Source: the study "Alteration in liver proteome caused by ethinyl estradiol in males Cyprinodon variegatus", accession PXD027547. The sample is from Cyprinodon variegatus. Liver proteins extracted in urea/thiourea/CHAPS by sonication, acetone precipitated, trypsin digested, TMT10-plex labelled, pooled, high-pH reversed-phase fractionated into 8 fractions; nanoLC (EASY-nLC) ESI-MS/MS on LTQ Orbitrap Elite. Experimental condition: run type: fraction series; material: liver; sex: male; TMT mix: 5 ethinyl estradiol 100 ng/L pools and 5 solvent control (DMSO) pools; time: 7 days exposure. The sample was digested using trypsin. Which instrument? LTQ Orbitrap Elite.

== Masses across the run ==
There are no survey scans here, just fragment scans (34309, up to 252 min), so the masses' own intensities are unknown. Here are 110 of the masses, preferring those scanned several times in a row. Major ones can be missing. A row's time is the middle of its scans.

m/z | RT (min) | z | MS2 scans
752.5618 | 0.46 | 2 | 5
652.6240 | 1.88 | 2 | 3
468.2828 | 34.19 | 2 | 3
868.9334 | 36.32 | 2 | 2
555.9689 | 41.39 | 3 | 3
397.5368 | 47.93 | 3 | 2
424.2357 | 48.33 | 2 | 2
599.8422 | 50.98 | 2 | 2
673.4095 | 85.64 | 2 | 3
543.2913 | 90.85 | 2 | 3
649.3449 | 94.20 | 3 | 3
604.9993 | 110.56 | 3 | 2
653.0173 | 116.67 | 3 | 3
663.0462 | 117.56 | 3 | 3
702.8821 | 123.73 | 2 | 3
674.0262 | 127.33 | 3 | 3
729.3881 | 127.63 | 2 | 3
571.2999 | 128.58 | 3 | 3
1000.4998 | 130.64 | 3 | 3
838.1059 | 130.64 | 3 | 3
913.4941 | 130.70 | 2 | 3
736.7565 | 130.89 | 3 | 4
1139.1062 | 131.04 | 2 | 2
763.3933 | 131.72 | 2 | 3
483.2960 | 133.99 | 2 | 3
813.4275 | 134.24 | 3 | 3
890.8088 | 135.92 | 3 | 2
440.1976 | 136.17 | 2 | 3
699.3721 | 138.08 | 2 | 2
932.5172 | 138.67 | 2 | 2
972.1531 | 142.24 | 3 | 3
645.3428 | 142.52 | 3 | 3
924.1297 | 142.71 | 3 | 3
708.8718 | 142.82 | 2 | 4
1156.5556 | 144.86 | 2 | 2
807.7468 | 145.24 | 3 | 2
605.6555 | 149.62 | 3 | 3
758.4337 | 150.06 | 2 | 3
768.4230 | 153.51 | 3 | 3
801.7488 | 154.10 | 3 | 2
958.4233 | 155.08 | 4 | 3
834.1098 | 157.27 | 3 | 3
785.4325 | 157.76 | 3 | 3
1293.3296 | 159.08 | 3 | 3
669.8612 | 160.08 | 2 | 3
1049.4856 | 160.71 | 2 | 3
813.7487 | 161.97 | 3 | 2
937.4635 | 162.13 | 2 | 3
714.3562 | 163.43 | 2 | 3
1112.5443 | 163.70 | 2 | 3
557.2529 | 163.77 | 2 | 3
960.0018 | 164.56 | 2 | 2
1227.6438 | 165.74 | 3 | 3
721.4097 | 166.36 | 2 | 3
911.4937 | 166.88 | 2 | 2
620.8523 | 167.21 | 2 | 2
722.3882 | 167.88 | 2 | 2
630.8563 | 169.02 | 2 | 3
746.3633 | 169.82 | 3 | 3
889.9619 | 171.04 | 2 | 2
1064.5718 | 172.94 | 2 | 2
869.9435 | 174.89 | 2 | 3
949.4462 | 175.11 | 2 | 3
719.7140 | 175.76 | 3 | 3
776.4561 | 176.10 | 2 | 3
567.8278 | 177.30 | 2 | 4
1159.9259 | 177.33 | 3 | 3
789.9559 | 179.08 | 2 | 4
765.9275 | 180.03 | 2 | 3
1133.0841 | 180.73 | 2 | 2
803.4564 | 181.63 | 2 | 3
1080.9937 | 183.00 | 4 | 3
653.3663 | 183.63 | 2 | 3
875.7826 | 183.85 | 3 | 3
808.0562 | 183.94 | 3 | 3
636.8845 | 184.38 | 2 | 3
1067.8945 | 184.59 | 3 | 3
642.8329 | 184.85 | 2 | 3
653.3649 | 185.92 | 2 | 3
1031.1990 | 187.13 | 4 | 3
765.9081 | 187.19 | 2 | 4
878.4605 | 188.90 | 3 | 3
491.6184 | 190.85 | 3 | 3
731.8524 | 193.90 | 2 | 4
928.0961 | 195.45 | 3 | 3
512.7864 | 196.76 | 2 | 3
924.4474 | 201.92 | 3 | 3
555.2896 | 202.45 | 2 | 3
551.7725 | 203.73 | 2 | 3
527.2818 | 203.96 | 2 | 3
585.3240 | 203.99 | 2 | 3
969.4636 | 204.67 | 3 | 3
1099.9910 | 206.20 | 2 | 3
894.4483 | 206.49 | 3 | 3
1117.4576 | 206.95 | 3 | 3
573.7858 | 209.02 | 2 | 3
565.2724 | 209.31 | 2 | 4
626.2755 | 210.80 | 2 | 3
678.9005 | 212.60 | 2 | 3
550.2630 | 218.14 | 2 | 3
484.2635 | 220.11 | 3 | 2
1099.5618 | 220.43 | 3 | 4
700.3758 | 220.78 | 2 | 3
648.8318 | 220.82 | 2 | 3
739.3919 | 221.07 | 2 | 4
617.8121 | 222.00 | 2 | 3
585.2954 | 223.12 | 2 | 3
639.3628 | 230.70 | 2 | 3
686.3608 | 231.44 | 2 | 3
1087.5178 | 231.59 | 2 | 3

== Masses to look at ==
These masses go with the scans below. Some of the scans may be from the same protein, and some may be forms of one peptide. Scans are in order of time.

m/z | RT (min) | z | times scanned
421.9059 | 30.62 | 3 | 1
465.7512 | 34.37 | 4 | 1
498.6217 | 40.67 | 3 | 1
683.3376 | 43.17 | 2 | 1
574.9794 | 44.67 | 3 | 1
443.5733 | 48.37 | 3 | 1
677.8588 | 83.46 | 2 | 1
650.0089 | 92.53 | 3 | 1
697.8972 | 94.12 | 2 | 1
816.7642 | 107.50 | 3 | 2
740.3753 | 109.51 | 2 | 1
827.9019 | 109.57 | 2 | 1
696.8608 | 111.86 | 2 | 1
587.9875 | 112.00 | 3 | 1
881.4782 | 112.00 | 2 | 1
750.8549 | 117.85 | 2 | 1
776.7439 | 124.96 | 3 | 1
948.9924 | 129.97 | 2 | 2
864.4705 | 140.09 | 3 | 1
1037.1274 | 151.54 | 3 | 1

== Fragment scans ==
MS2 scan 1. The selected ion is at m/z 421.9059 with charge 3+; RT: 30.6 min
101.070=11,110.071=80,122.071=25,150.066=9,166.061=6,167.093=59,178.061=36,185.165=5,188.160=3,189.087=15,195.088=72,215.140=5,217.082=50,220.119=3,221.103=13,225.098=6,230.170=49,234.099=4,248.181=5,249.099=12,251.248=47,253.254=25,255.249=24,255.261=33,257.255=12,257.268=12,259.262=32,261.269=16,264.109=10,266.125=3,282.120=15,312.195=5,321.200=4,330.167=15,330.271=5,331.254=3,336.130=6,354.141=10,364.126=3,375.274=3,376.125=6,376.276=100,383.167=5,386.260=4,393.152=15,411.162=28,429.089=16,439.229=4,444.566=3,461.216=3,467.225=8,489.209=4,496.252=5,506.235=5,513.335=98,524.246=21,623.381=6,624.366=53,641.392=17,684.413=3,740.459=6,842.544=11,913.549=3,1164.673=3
What each peak is: y1 at 376.276, y2 at 513.335, immonium H at 110.071, b2 at 195.088, a2 at 167.093, y3-NH3 at 624.366, int(SE) at 217.082, intact tag at 230.170, b4 at 411.162, b5 at 524.246, y3 at 641.392, int(SE-CO) at 189.087, int(SEL) at 330.167, b4-H2O at 393.152, b3 at 282.120, immonium Q at 101.070, int(HSE) at 354.141, b3-H2O at 264.109, int(HSEL) at 467.225, y3-H2O at 623.381, int(HSE-H2O) at 336.130, int(HS) at 225.098, y4 at 740.459, a5 at 496.252, a4 at 383.167, b5-H2O at 506.235, y3^2 at 321.200, int(QH) at 266.125
Peptide call: GHSELVQHK(tmt), probability 0.99
Protein: Betaine--homocysteine S-methyltransferase 1-like (A0A3Q2CUE2)

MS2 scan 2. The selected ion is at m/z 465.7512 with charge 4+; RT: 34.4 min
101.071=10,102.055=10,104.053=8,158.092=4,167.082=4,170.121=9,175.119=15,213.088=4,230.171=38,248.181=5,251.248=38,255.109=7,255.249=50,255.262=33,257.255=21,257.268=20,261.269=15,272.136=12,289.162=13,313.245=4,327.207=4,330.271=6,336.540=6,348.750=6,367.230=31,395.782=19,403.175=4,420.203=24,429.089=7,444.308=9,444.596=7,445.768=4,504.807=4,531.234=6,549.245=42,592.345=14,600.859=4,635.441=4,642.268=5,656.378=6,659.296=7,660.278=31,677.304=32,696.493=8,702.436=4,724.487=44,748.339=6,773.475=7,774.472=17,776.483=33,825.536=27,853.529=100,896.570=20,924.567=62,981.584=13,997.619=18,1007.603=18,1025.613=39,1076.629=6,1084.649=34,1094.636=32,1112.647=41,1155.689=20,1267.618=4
What each peak is: b3 at 853.529, b4 at 924.567, b2 at 724.487, y4 at 549.245, b6 at 1112.647, b5 at 1025.613, intact tag at 230.171, a6 at 1084.649, y5 at 677.304, b6-H2O at 1094.636, y5-NH3 at 660.278, b1 at 367.230, a3 at 825.536, y3 at 420.203, a4 at 896.570, a5 at 997.619, b5-H2O at 1007.603, y1 at 175.119, b7^2 at 592.345, y2 at 289.162, y2-NH3 at 272.136, immonium Q at 101.071, immonium E at 102.055, immonium M at 104.053, a2 at 696.493, y5-H2O at 659.296, b8^2 at 656.378, y6 at 748.339, y4-H2O at 531.234, y3-NH3 at 403.175, y1-NH3 at 158.092
Peptide call: (tmt)-HK(tmt)EATSAQEMNR, probability 0.99
Protein: Betaine--homocysteine S-methyltransferase 1-like (A0A3Q2CUE2)

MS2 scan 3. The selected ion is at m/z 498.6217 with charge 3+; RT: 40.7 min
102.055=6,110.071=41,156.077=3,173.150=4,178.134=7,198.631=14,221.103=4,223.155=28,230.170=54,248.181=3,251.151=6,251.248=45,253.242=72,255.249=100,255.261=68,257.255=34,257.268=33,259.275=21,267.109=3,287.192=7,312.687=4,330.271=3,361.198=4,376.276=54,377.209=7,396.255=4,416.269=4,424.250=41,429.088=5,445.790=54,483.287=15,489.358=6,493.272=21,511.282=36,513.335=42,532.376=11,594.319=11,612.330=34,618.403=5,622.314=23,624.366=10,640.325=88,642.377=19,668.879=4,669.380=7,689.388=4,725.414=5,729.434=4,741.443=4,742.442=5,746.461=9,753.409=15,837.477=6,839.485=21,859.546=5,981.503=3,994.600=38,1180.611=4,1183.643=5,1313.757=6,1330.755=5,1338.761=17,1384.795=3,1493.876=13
What each peak is: b4 at 640.325, y1 at 376.276, intact tag at 230.170, y2 at 513.335, b2 at 424.250, immonium H at 110.071, b3 at 511.282, a4 at 612.330, b4-H2O at 622.314, b3-H2O at 493.272, y3 at 642.377, a3 at 483.287, b5 at 753.409, y3-H2O at 624.366, b1 at 287.192, b5^2 at 377.209, immonium E at 102.055, a5 at 725.414, y4 at 741.443, a2 at 396.255
Peptide call: (tmt)-GHSELVQ(deam)HK(tmt), probability 0.99
Protein: Betaine--homocysteine S-methyltransferase 1-like (A0A3Q2CUE2)

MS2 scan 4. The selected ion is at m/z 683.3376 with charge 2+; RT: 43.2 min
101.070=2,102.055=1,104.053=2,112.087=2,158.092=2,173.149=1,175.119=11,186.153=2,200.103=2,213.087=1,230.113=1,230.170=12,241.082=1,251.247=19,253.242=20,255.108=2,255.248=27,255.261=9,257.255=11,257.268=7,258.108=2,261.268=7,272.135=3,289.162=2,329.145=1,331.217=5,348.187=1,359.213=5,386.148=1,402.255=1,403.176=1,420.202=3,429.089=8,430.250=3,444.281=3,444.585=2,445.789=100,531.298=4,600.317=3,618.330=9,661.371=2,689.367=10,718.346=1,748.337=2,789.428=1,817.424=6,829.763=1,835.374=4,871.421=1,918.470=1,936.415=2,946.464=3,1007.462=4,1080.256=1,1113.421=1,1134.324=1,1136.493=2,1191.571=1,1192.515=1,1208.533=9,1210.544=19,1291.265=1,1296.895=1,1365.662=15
Compared with scan 2, the neutral mass is about 494.32 Da lighter. The peaks in common include that scan's y1, y2, y3 and y6. Moved by the same mass: scan 2's b3 to 359.213 (b1 here), b4 to 430.250 (b2 here), b5 to 531.298 (b3 here), b6 to 618.330 (b4 here).
What each peak is: p at 1365.662, intact tag at 230.170, y1 at 175.119, b5 at 689.367, b4 at 618.330, b6 at 817.424, a1 at 331.217, b1 at 359.213, b3 at 531.298, y9 at 1007.462, y7 at 835.374, y2-NH3 at 272.135, y3 at 420.202, b2 at 430.250, b7 at 946.464, b4-H2O at 600.317, immonium Q at 101.070, immonium M at 104.053, y1-NH3 at 158.092, y6 at 748.337, y2 at 289.162, y8 at 936.415, immonium R-NH3 at 112.087, a5 at 661.371, y3-NH3 at 403.176, int(AQE) at 329.145, a2 at 402.255, a7 at 918.470, immonium E at 102.055, a6 at 789.428
Peptide call: (tmt)-EATSAQEMNR, probability 0.99
Protein: Betaine--homocysteine S-methyltransferase 1-like (A0A3Q2CUE2)

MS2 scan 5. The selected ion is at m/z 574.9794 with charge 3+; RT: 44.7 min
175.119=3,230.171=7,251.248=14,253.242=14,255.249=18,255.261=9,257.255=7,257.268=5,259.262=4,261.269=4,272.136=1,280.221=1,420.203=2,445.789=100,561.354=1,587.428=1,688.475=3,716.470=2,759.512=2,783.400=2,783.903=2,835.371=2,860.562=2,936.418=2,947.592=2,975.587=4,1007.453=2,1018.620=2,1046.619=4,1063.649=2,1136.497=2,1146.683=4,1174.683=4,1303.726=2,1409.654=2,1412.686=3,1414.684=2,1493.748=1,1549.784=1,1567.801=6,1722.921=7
Against scan 2, the neutral mass is about 137.06 Da lighter. Recurring here: that scan's y1 and y3. Moved by the same mass: that scan's b2 to 587.428 (b1 here), b3 to 716.470 (b2 here), b6 to 975.587 (b5 here).
What each peak is: intact tag at 230.171, p at 1722.921, b7 at 1174.683, b6 at 1046.619, b5 at 975.587, a7 at 1146.683, y1 at 175.119, a2 at 688.475, b8 at 1303.726, b2 at 716.470, y10 at 1136.497, y3 at 420.203, a3 at 759.512, y9 at 1007.453, y7 at 835.371, a5 at 947.592, y8 at 936.418, b1 at 587.428, y2-NH3 at 272.136
Peptide call: (tmt)-K(tmt)EATSAQEMNR, probability 0.90
Protein: Betaine--homocysteine S-methyltransferase 1-like (A0A3Q2CUE2)

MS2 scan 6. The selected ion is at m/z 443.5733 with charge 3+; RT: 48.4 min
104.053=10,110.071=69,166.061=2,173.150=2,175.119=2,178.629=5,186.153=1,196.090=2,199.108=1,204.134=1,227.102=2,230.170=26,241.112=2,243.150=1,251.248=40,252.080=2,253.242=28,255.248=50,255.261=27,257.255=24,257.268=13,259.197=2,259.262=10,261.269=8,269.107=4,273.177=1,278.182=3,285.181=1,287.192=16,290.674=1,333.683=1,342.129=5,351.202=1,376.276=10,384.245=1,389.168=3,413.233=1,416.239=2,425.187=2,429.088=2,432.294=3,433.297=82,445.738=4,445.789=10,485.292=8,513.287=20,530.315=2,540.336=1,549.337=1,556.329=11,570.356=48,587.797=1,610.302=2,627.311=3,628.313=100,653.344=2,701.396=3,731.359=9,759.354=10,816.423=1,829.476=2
What each peak is: b4 at 628.313, y2 at 433.297, immonium H at 110.071, y3 at 570.356, intact tag at 230.170, b3 at 513.287, b1 at 287.192, y1 at 376.276, b5 at 759.354, immonium M at 104.053, a5 at 731.359, a3 at 485.292, int(PED) at 342.129, int(MH) at 269.107, y4 at 701.396, int(MH-CO) at 241.112, int(PE) at 227.102, a1 at 259.197, b4-H2O at 610.302, b2 at 384.245, int(PE-CO) at 199.108, y5 at 816.423, y4^2 at 351.202
Peptide call: (tmt)-GPEDMHGK(tmt), probability 0.99
Protein: Flavin-containing monooxygenase (A0A3Q2DPN1)

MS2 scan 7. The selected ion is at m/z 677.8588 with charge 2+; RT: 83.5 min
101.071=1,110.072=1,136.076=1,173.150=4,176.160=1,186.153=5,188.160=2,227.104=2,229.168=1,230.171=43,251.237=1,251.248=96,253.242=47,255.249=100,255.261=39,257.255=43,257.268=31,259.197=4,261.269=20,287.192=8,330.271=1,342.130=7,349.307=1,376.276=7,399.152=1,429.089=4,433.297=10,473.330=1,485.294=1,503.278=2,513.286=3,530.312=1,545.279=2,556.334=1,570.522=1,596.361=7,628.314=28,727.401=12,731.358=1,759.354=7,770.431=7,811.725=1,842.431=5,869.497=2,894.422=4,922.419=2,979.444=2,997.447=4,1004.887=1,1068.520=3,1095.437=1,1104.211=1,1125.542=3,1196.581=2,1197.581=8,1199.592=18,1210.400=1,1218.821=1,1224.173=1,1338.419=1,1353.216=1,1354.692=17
What each peak is: intact tag at 230.171, b4 at 628.314, y4 at 727.401, y2 at 433.297, b1 at 287.192, y1 at 376.276, y3 at 596.361, b5 at 759.354, y5 at 842.431, a1 at 259.197, a6 at 894.422, y7 at 1068.520, b3 at 513.286, b6 at 922.419, b7 at 979.444, a3 at 485.294, a5 at 731.358, immonium Y at 136.076
Peptide call: (tmt)-GPEDMYGK(tmt), probability 0.99
Protein: a variant or close relative of Flavin-containing monooxygenase (A0A3Q2DPN1)

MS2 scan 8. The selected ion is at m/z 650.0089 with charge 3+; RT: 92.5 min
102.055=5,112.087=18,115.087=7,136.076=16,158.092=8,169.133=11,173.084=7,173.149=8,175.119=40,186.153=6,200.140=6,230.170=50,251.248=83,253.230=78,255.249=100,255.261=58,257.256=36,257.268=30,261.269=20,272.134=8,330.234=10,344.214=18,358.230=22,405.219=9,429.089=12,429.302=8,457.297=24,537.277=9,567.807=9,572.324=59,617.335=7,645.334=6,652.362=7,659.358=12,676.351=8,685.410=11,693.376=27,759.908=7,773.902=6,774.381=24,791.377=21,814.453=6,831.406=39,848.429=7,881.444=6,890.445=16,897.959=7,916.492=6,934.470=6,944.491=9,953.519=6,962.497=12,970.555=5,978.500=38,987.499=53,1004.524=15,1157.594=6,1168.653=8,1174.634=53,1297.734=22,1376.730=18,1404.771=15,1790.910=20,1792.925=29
What each peak is: y10 at 1174.634, y8-NH3 at 987.499, intact tag at 230.170, y1 at 175.119, b6 at 831.406, y5 at 693.376, b2 at 457.297, b5 at 774.381, b1 at 358.230, y6-NH3 at 791.377, immonium R-NH3 at 112.087, y7-NH3 at 890.445, y8 at 1004.524, b4 at 659.358, a1 at 330.234, y4 at 537.277, b7 at 944.491, y1-NH3 at 158.092, a2 at 429.302, y5-NH3 at 676.351, y11^2 at 645.334, a7 at 916.492
Peptide call: (tmt)-QVSDDGLPVDRFNTR, probability 0.98
Protein: Flavin-containing monooxygenase (A0A3Q2DPN1)
Probably mixed in: (tmt)-NLDIERPTYTNLNR, charge 3, m/z 650.02; its peaks: b3 at 572.324, y5 at 617.335, b4 at 685.410, b5 at 814.453, y7 at 881.444, b6 at 970.555, y8 at 978.500, b8 at 1168.653, y11 at 1376.730

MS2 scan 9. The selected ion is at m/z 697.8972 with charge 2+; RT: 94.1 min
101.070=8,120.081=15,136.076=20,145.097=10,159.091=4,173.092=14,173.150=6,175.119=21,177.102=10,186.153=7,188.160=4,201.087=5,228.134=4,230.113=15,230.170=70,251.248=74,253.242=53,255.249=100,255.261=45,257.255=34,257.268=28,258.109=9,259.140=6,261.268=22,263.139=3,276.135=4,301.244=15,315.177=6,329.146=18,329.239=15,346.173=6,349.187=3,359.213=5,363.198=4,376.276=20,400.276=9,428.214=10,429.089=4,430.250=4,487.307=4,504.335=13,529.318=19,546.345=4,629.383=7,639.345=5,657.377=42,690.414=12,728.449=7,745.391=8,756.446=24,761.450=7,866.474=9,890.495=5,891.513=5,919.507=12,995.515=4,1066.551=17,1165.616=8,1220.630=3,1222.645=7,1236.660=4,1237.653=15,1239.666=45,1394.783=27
What each peak is: intact tag at 230.170, b4 at 657.377, p at 1394.783, b5 at 756.446, y1 at 175.119, immonium Y at 136.076, b3 at 529.318, int(AEQ) at 329.146, y9 at 1066.551, a1 at 301.244, b1 at 329.239, b6 at 919.507, int(AEQV) at 428.214, b2 at 400.276, y7 at 866.474, immonium Q at 101.070, a4 at 629.383, a5 at 728.449, y2-NH3 at 259.140, y3-NH3 at 346.173, y5 at 639.345, a6 at 891.513, y3 at 363.198, y8 at 995.515
Peptide call: (tmt)-VAEQVYLSTR, probability 0.99
Protein: Flavin-containing monooxygenase (A0A3Q2DPN1)

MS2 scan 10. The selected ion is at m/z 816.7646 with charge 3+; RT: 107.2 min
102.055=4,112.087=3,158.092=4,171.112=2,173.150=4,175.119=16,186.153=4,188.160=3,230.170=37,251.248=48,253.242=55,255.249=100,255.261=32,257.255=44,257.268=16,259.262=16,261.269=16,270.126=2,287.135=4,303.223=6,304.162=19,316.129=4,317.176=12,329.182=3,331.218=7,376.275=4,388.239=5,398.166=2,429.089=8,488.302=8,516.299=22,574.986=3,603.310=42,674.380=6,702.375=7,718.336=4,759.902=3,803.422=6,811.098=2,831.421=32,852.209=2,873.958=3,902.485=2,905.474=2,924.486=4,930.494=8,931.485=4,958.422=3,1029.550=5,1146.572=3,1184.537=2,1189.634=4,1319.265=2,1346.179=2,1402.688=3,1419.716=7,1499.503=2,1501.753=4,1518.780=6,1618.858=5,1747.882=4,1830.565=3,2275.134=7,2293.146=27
What each peak is: y5 at 603.310, intact tag at 230.170, b5 at 831.421, b3 at 516.299, y2 at 304.162, y1 at 175.119, b6 at 930.494, a3 at 488.302, y10 at 1419.716, b1 at 331.218, b4 at 702.375, a5 at 803.422, a1 at 303.223, a4 at 674.380, b2 at 388.239, b7 at 1029.550, y8 at 1189.634, y6 at 718.336, y2-NH3 at 287.135, y1-NH3 at 158.092, immonium E at 102.055, immonium R-NH3 at 112.087, y13^2 at 873.958, y11^2 at 759.902
Peptide call: (tmt)-TGQWEVVTENK(tmt)DGLEER, probability 0.99
Protein: Flavin-containing monooxygenase (A0A3Q2DPN1)

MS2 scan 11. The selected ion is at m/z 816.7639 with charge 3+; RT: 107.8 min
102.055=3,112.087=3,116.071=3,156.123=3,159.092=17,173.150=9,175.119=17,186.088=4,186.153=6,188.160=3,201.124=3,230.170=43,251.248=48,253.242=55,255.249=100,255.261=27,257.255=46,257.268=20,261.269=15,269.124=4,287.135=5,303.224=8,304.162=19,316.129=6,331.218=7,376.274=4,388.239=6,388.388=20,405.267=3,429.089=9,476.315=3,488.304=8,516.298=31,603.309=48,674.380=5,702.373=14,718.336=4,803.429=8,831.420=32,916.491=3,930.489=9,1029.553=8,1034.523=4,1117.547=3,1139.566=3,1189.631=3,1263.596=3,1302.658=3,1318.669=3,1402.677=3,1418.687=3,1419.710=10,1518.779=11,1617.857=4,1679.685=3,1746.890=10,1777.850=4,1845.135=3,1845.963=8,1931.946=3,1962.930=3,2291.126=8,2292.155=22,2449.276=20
The same precursor as scan 10. Shared peaks include that scan's b6, b7, y1, y2, y5, y6, y8 and y10.
What each peak is: y5 at 603.309, intact tag at 230.170, b5 at 831.420, b3 at 516.298, y2 at 304.162, immonium W at 159.092, y1 at 175.119, b4 at 702.373, y11 at 1518.779, y10 at 1419.710, y13 at 1746.890, b6 at 930.489, a1 at 303.224, b7 at 1029.553, a5 at 803.429, b12 at 1845.963, a3 at 488.304, b1 at 331.218, b2 at 388.239, a4 at 674.380, y2-NH3 at 287.135, y12 at 1617.857, y6 at 718.336, y10-NH3 at 1402.677, y8 at 1189.631, immonium E at 102.055, immonium R-NH3 at 112.087, y9 at 1318.669
Peptide call: (tmt)-TGQWEVVTENK(tmt)DGLEER, probability 0.99
Protein: Flavin-containing monooxygenase (A0A3Q2DPN1)

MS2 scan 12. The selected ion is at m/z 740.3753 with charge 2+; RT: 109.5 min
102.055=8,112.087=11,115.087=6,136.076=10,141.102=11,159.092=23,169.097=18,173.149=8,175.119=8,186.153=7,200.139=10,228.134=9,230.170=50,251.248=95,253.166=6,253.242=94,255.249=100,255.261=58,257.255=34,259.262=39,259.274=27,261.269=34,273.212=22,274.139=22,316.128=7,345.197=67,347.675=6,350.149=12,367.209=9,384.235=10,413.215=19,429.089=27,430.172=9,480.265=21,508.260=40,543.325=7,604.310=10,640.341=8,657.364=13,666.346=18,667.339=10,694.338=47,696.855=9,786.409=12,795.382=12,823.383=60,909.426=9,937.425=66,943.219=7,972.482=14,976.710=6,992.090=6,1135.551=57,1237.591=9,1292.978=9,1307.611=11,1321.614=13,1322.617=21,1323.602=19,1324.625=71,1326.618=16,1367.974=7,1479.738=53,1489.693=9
What each peak is: b1 at 345.197, b5 at 937.425, b4 at 823.383, y9 at 1135.551, p at 1479.738, intact tag at 230.170, b3 at 694.338, b2 at 508.260, immonium W at 159.092, y3 at 274.139, a2 at 480.265, y4-NH3 at 413.215, a3 at 666.346, y8 at 972.482, y6 at 657.364, y7 at 786.409, a4 at 795.382, immonium R-NH3 at 112.087, immonium Y at 136.076, int(NIR) at 384.235, a5 at 909.426, int(WEN) at 430.172, immonium E at 102.055, y6-NH3 at 640.341, y5 at 543.325
Peptide call: (tmt)-DYWENIRPAS, probability 0.99
Protein: Betaine--homocysteine S-methyltransferase 1-like (A0A3Q2CUE2)

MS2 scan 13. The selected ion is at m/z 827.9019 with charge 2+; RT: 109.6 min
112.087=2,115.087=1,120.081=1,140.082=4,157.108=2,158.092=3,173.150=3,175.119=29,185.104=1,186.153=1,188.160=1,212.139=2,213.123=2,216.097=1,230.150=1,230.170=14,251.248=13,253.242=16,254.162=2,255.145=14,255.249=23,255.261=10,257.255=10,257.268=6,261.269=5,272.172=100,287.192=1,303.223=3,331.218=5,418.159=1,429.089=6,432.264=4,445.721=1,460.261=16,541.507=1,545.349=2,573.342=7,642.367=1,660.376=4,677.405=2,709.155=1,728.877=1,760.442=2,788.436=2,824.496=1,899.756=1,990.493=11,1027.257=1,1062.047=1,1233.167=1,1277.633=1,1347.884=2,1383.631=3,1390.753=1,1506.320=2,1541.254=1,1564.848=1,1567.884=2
What each peak is: y2 at 272.172, y1 at 175.119, b2 at 460.261, intact tag at 230.170, y2-NH3 at 255.145, b7 at 990.493, b3 at 573.342, b1 at 331.218, a2 at 432.264, b4 at 660.376, y1-NH3 at 158.092, a1 at 303.223, b10 at 1383.631, a3 at 545.349, b5 at 788.436, a5 at 760.442, y2-H2O at 254.162, immonium R-NH3 at 112.087, y1-H2O at 157.108, b4-H2O at 642.367, int(SQ) at 216.097, immonium F at 120.081, int(SQSD) at 418.159
Peptide call: (tmt)-TELSQSDMFDPR, probability 0.99
Protein: Eukaryotic peptide chain release factor subunit 1 (A0A3Q2E1M5)

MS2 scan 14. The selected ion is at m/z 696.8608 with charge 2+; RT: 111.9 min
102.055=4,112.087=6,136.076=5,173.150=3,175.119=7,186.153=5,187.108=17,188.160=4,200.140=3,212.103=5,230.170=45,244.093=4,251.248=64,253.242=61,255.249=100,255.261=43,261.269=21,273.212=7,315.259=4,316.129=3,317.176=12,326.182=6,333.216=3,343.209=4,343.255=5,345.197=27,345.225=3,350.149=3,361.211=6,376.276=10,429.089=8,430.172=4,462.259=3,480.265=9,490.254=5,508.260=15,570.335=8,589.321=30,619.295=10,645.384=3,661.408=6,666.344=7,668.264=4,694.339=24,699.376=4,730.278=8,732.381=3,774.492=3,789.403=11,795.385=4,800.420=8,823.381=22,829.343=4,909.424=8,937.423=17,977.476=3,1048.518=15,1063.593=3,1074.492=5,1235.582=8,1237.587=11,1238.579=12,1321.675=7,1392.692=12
Compared with scan 12, the neutral mass is about 87.03 Da lighter. Recurring here: scan 12's b1, b2, b3, b4 and b5. Moved by the same mass: that scan's y3 to 187.108 (y2 here), y6 to 570.335 (y5 here), y7 to 699.376 (y6 here), y9 to 1048.518 (y8 here).
What each peak is: intact tag at 230.170, b1 at 345.197, b3 at 694.339, b4 at 823.381, y2 at 187.108, b5 at 937.423, b2 at 508.260, y8 at 1048.518, a2 at 480.265, y5 at 570.335, a5 at 909.424, a3 at 666.344, y3-NH3 at 326.182, immonium R-NH3 at 112.087, b2-H2O at 490.254, immonium Y at 136.076, a4 at 795.385, y3 at 343.209, immonium E at 102.055, int(WEN) at 430.172, y6 at 699.376
Peptide call: (tmt)-DYWENIRPA, probability 0.99
Protein: Betaine--homocysteine S-methyltransferase 1-like (A0A3Q2CUE2)

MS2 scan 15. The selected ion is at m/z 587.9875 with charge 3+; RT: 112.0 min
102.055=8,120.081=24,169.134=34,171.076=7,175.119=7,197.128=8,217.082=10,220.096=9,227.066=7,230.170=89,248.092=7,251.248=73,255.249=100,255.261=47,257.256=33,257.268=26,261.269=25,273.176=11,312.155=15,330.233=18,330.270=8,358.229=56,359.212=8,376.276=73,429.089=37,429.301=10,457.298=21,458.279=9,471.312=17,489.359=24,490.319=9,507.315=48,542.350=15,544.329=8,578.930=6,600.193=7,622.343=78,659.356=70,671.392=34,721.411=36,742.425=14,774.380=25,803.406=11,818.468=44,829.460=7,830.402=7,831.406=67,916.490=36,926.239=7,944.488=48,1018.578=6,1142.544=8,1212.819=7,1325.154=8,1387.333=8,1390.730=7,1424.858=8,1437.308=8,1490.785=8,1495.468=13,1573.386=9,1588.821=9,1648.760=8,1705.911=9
What each peak is: intact tag at 230.170, y3 at 622.343, y1 at 376.276, b4 at 659.356, b6 at 831.406, b1 at 358.229, b7 at 944.488, y2 at 507.315, y5 at 818.468, a7 at 916.490, y4 at 721.411, b5 at 774.380, b2 at 457.298, a1 at 330.233, int(PVD) at 312.155, a6 at 803.406, a2 at 429.301, b3 at 544.329
Peptide call: (tmt)-QVSDN(deam)GLPVDMK(tmt), probability 0.99
Protein: a variant or close relative of Flavin-containing monooxygenase (A0A3Q2DPN1)

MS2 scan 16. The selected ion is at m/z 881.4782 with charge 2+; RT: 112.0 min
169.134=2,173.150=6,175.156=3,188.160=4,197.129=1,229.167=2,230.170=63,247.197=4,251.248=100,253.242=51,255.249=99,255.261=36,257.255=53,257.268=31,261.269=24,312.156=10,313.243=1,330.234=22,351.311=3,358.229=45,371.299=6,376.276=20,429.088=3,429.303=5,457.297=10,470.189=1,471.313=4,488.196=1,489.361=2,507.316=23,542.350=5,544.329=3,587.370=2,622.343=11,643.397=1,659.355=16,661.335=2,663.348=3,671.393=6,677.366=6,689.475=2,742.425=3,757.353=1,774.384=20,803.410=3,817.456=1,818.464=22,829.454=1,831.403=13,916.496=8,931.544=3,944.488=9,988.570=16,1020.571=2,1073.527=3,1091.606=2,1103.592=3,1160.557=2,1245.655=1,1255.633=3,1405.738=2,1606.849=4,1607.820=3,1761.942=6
The same neutral mass as scan 15, in a different charge state and at about the same time. Recurring here: scan 15's b4, b5, b6, b7, y1, y2, y3 and y5.
What each peak is: intact tag at 230.170, b1 at 358.229, y2 at 507.316, a1 at 330.234, y5 at 818.464, b5 at 774.384, y1 at 376.276, b4 at 659.355, y7 at 988.570, b6 at 831.403, y3 at 622.343, b2 at 457.297, int(PVD) at 312.156, b7 at 944.488, a7 at 916.496, p at 1761.942, a2 at 429.303, b3 at 544.329, y8 at 1103.592, y6 at 931.544, b10 at 1255.633, a6 at 803.410, b5-NH3 at 757.353
Peptide call: (tmt)-QVSDN(deam)GLPVDMK(tmt), probability 0.99
Protein: a variant or close relative of Flavin-containing monooxygenase (A0A3Q2DPN1)

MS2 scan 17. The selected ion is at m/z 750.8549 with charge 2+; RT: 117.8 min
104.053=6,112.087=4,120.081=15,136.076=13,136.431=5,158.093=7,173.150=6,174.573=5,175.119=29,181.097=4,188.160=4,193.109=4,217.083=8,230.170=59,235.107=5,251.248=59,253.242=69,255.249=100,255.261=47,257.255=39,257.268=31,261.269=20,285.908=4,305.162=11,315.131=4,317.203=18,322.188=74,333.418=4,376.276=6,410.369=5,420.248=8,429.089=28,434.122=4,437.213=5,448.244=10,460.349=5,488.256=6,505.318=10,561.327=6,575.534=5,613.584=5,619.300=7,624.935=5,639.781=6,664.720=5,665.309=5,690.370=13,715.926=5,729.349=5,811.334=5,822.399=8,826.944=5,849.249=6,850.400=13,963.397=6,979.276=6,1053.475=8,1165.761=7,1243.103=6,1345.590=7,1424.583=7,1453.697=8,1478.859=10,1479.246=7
What each peak is: y2 at 322.188, intact tag at 230.170, y1 at 175.119, b1 at 317.203, immonium F at 120.081, b4 at 690.370, b5 at 850.400, y2-NH3 at 305.162, b2 at 448.244, y8 at 1053.475, a2 at 420.248, y1-NH3 at 158.093, immonium M at 104.053, b3 at 561.327, y3 at 437.213, y6 at 811.334, immonium R-NH3 at 112.087
Peptide call: (tmt)-SMIEC(cam)VDDFR, probability 0.99
Protein: SEC23 interacting protein (A0A3Q2CGC5)

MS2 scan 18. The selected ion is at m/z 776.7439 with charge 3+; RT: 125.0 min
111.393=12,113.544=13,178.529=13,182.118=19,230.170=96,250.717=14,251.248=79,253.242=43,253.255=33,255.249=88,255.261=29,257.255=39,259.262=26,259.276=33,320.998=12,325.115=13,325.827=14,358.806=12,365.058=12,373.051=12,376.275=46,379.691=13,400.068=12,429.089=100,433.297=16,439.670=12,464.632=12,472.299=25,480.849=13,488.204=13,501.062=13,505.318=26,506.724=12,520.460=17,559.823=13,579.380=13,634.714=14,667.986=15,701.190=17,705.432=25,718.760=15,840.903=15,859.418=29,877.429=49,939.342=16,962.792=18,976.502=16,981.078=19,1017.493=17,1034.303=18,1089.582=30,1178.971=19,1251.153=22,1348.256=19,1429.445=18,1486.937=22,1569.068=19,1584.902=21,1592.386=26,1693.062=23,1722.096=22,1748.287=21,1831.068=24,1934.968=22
What each peak is: intact tag at 230.170, b6 at 877.429, y1 at 376.275, b8 at 1089.582, b6-H2O at 859.418, y2 at 505.318, y4 at 705.432, b2 at 472.299, b16-H2O at 1934.968, b7 at 976.502
Peptide call: (tmt)-EIC(cam)GSTVIFQDGSTVEK(tmt), probability 0.90
Protein: a variant or close relative of Flavin-containing monooxygenase (A0A3Q2DPN1)

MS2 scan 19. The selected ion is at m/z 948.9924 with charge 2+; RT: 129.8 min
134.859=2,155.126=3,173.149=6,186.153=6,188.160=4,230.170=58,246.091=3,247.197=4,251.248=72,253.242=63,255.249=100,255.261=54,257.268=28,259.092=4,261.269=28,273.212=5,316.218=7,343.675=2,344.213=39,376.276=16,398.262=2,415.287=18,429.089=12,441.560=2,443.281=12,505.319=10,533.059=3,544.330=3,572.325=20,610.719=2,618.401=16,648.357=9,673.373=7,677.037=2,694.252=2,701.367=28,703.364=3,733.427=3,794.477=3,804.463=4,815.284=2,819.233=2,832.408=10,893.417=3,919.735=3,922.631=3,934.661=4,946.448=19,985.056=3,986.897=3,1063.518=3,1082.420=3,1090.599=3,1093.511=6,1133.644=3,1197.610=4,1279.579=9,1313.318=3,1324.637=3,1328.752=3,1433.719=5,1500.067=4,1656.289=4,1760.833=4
What each peak is: intact tag at 230.170, b1 at 344.213, b4 at 701.367, b3 at 572.325, b6 at 946.448, a2 at 415.287, y1 at 376.276, y3 at 618.401, b2 at 443.281, y2 at 505.319, b5 at 832.408, b9 at 1279.579, a1 at 316.218, a4 at 673.373, b7 at 1093.511, y5 at 804.463, a3 at 544.330, y4 at 733.427
Peptide call: (tmt)-NVEEMNFADIEK(tmt), probability 0.99
Protein: Dihydrolipoyllysine-residue succinyltransferase component of 2-oxoglutarate dehydrogenase complex, mitochondrial (A0A3Q2DIG8)

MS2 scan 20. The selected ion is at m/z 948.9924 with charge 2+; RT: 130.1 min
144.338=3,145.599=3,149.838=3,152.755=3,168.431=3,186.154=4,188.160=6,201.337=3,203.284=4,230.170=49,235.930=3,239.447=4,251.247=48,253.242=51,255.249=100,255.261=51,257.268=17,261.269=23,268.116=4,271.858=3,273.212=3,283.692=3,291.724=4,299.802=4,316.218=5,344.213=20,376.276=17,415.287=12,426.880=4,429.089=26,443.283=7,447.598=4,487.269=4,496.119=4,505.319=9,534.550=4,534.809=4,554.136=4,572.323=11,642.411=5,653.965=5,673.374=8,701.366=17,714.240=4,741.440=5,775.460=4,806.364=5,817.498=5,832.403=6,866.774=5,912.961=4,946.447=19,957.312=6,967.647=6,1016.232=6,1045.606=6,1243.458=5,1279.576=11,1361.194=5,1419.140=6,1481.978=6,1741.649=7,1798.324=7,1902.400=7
The same precursor as scan 19 and at about the same time. Shared peaks include scan 19's b2, b3, b4, b5, b6, b9, y1 and y2.
What each peak is: intact tag at 230.170, b1 at 344.213, b6 at 946.447, b4 at 701.366, y1 at 376.276, a2 at 415.287, b3 at 572.323, b9 at 1279.576, y2 at 505.319, a4 at 673.374, b2 at 443.283, b5 at 832.403, a1 at 316.218
Peptide call: (tmt)-NVEEMNFADIEK(tmt), probability 0.99
Protein: Dihydrolipoyllysine-residue succinyltransferase component of 2-oxoglutarate dehydrogenase complex, mitochondrial (A0A3Q2DIG8)

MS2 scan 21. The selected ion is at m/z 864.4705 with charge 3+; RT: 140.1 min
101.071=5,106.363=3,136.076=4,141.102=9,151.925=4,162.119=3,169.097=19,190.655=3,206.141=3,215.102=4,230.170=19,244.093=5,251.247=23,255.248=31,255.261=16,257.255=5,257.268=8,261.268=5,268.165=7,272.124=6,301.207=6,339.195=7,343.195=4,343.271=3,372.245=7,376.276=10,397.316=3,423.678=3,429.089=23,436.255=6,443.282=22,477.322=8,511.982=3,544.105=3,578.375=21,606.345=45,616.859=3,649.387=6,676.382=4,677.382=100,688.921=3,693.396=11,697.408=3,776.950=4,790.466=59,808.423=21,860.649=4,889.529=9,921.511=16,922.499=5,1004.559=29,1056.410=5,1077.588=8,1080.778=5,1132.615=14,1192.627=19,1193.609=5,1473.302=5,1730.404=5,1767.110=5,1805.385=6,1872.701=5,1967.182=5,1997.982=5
What each peak is: b5 at 677.382, b6 at 790.466, b4 at 606.345, b8 at 1004.559, b3 at 443.282, y3 at 578.375, y5 at 808.423, y9 at 1192.627, intact tag at 230.170, int(PA) at 169.097, y6 at 921.511, b9 at 1132.615, y4 at 693.396, y1 at 376.276, int(PA-CO) at 141.102, b7 at 889.529, y8 at 1077.588, y2 at 477.322, int(PAV) at 268.165, b2 at 372.245, int(VN(deam)G) at 272.124, a5 at 649.387, b1 at 301.207, int(DQ) at 244.093, immonium Q at 101.071, immonium Y at 136.076, int(VD) at 215.102
Peptide call: (tmt)-AAAYALVDQPAVN(deam)GVIDDTTK(tmt), probability 0.90
Protein: Dihydrolipoyllysine-residue succinyltransferase component of 2-oxoglutarate dehydrogenase complex, mitochondrial (A0A3Q2DIG8)

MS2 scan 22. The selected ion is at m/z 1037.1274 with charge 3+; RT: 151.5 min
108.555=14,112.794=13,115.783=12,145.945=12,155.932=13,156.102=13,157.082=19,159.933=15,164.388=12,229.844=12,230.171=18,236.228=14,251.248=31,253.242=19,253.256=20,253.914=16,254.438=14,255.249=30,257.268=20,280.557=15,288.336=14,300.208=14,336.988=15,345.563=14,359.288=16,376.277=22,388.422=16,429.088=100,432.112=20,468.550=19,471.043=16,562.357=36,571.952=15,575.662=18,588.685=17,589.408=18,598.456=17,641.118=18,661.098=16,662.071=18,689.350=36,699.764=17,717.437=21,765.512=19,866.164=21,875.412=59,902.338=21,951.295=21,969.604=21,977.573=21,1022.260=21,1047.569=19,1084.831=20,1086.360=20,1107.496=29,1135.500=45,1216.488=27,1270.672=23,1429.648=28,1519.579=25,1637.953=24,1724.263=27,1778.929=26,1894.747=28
What each peak is: b6 at 875.412, b8 at 1135.500, y2 at 562.357, b4 at 689.350, y1 at 376.277, intact tag at 230.171
Peptide call: (tmt)-AC(cam)LDEGMEPTC(cam)FESSDDM(ox)GGLWK(tmt), probability 0.60
Protein: a variant or close relative of Flavin-containing monooxygenase (A0A3Q2DPN1), if the peptide is right

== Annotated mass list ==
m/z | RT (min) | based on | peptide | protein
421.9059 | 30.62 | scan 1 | GHSELVQHK(tmt) | Betaine--homocysteine S-methyltransferase 1-like (A0A3Q2CUE2)
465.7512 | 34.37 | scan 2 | (tmt)-HK(tmt)EATSAQEMNR | Betaine--homocysteine S-methyltransferase 1-like (A0A3Q2CUE2)
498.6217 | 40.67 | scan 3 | (tmt)-GHSELVQ(deam)HK(tmt) | Betaine--homocysteine S-methyltransferase 1-like (A0A3Q2CUE2)
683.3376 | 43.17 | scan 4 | (tmt)-EATSAQEMNR | Betaine--homocysteine S-methyltransferase 1-like (A0A3Q2CUE2)
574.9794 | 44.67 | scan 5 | (tmt)-K(tmt)EATSAQEMNR | Betaine--homocysteine S-methyltransferase 1-like (A0A3Q2CUE2)
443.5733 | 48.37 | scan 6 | (tmt)-GPEDMHGK(tmt) | Flavin-containing monooxygenase (A0A3Q2DPN1)
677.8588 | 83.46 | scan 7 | (tmt)-GPEDMYGK(tmt) | a variant or close relative of Flavin-containing monooxygenase (A0A3Q2DPN1)
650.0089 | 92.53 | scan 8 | (tmt)-QVSDDGLPVDRFNTR | Flavin-containing monooxygenase (A0A3Q2DPN1)
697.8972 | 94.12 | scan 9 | (tmt)-VAEQVYLSTR | Flavin-containing monooxygenase (A0A3Q2DPN1)
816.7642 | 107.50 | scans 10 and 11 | (tmt)-TGQWEVVTENK(tmt)DGLEER | Flavin-containing monooxygenase (A0A3Q2DPN1)
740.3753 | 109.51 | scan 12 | (tmt)-DYWENIRPAS | Betaine--homocysteine S-methyltransferase 1-like (A0A3Q2CUE2)
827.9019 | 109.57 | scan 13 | (tmt)-TELSQSDMFDPR | Eukaryotic peptide chain release factor subunit 1 (A0A3Q2E1M5)
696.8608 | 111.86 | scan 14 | (tmt)-DYWENIRPA | Betaine--homocysteine S-methyltransferase 1-like (A0A3Q2CUE2)
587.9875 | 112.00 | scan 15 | (tmt)-QVSDN(deam)GLPVDMK(tmt) | a variant or close relative of Flavin-containing monooxygenase (A0A3Q2DPN1)
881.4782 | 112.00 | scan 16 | (tmt)-QVSDN(deam)GLPVDMK(tmt) | a variant or close relative of Flavin-containing monooxygenase (A0A3Q2DPN1)
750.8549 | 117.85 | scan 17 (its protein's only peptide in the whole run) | (tmt)-SMIEC(cam)VDDFR | SEC23 interacting protein (A0A3Q2CGC5) (rests on one peptide)
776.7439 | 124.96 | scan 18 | (tmt)-EIC(cam)GSTVIFQDGSTVEK(tmt) | a variant or close relative of Flavin-containing monooxygenase (A0A3Q2DPN1)
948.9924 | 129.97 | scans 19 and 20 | (tmt)-NVEEMNFADIEK(tmt) | Dihydrolipoyllysine-residue succinyltransferase component of 2-oxoglutarate dehydrogenase complex, mitochondrial (A0A3Q2DIG8)
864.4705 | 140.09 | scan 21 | (tmt)-AAAYALVDQPAVN(deam)GVIDDTTK(tmt) | Dihydrolipoyllysine-residue succinyltransferase component of 2-oxoglutarate dehydrogenase complex, mitochondrial (A0A3Q2DIG8)
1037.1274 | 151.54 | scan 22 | (tmt)-AC(cam)LDEGMEPTC(cam)FESSDDM(ox)GGLWK(tmt) (uncertain) | a variant or close relative of Flavin-containing monooxygenase (A0A3Q2DPN1), if the peptide is right

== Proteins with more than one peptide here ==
- Scans 1, 2, 3, 4, 5, 12 and 14: 6 peptides of Betaine--homocysteine S-methyltransferase 1-like (A0A3Q2CUE2). These scans cover residues 343-352 and 371-389 of its 401 residues.
- Scans 6, 7, 8, 9, 10, 11, 15, 16 and 18: 7 peptides of Flavin-containing monooxygenase (A0A3Q2DPN1) or of its close relatives. Scan 22 may belong here too.
- Scans 19, 20 and 21: 2 peptides of Dihydrolipoyllysine-residue succinyltransferase component of 2-oxoglutarate dehydrogenase complex, mitochondrial (A0A3Q2DIG8). These scans cover residues 295-315 and 342-353 of its 461 residues.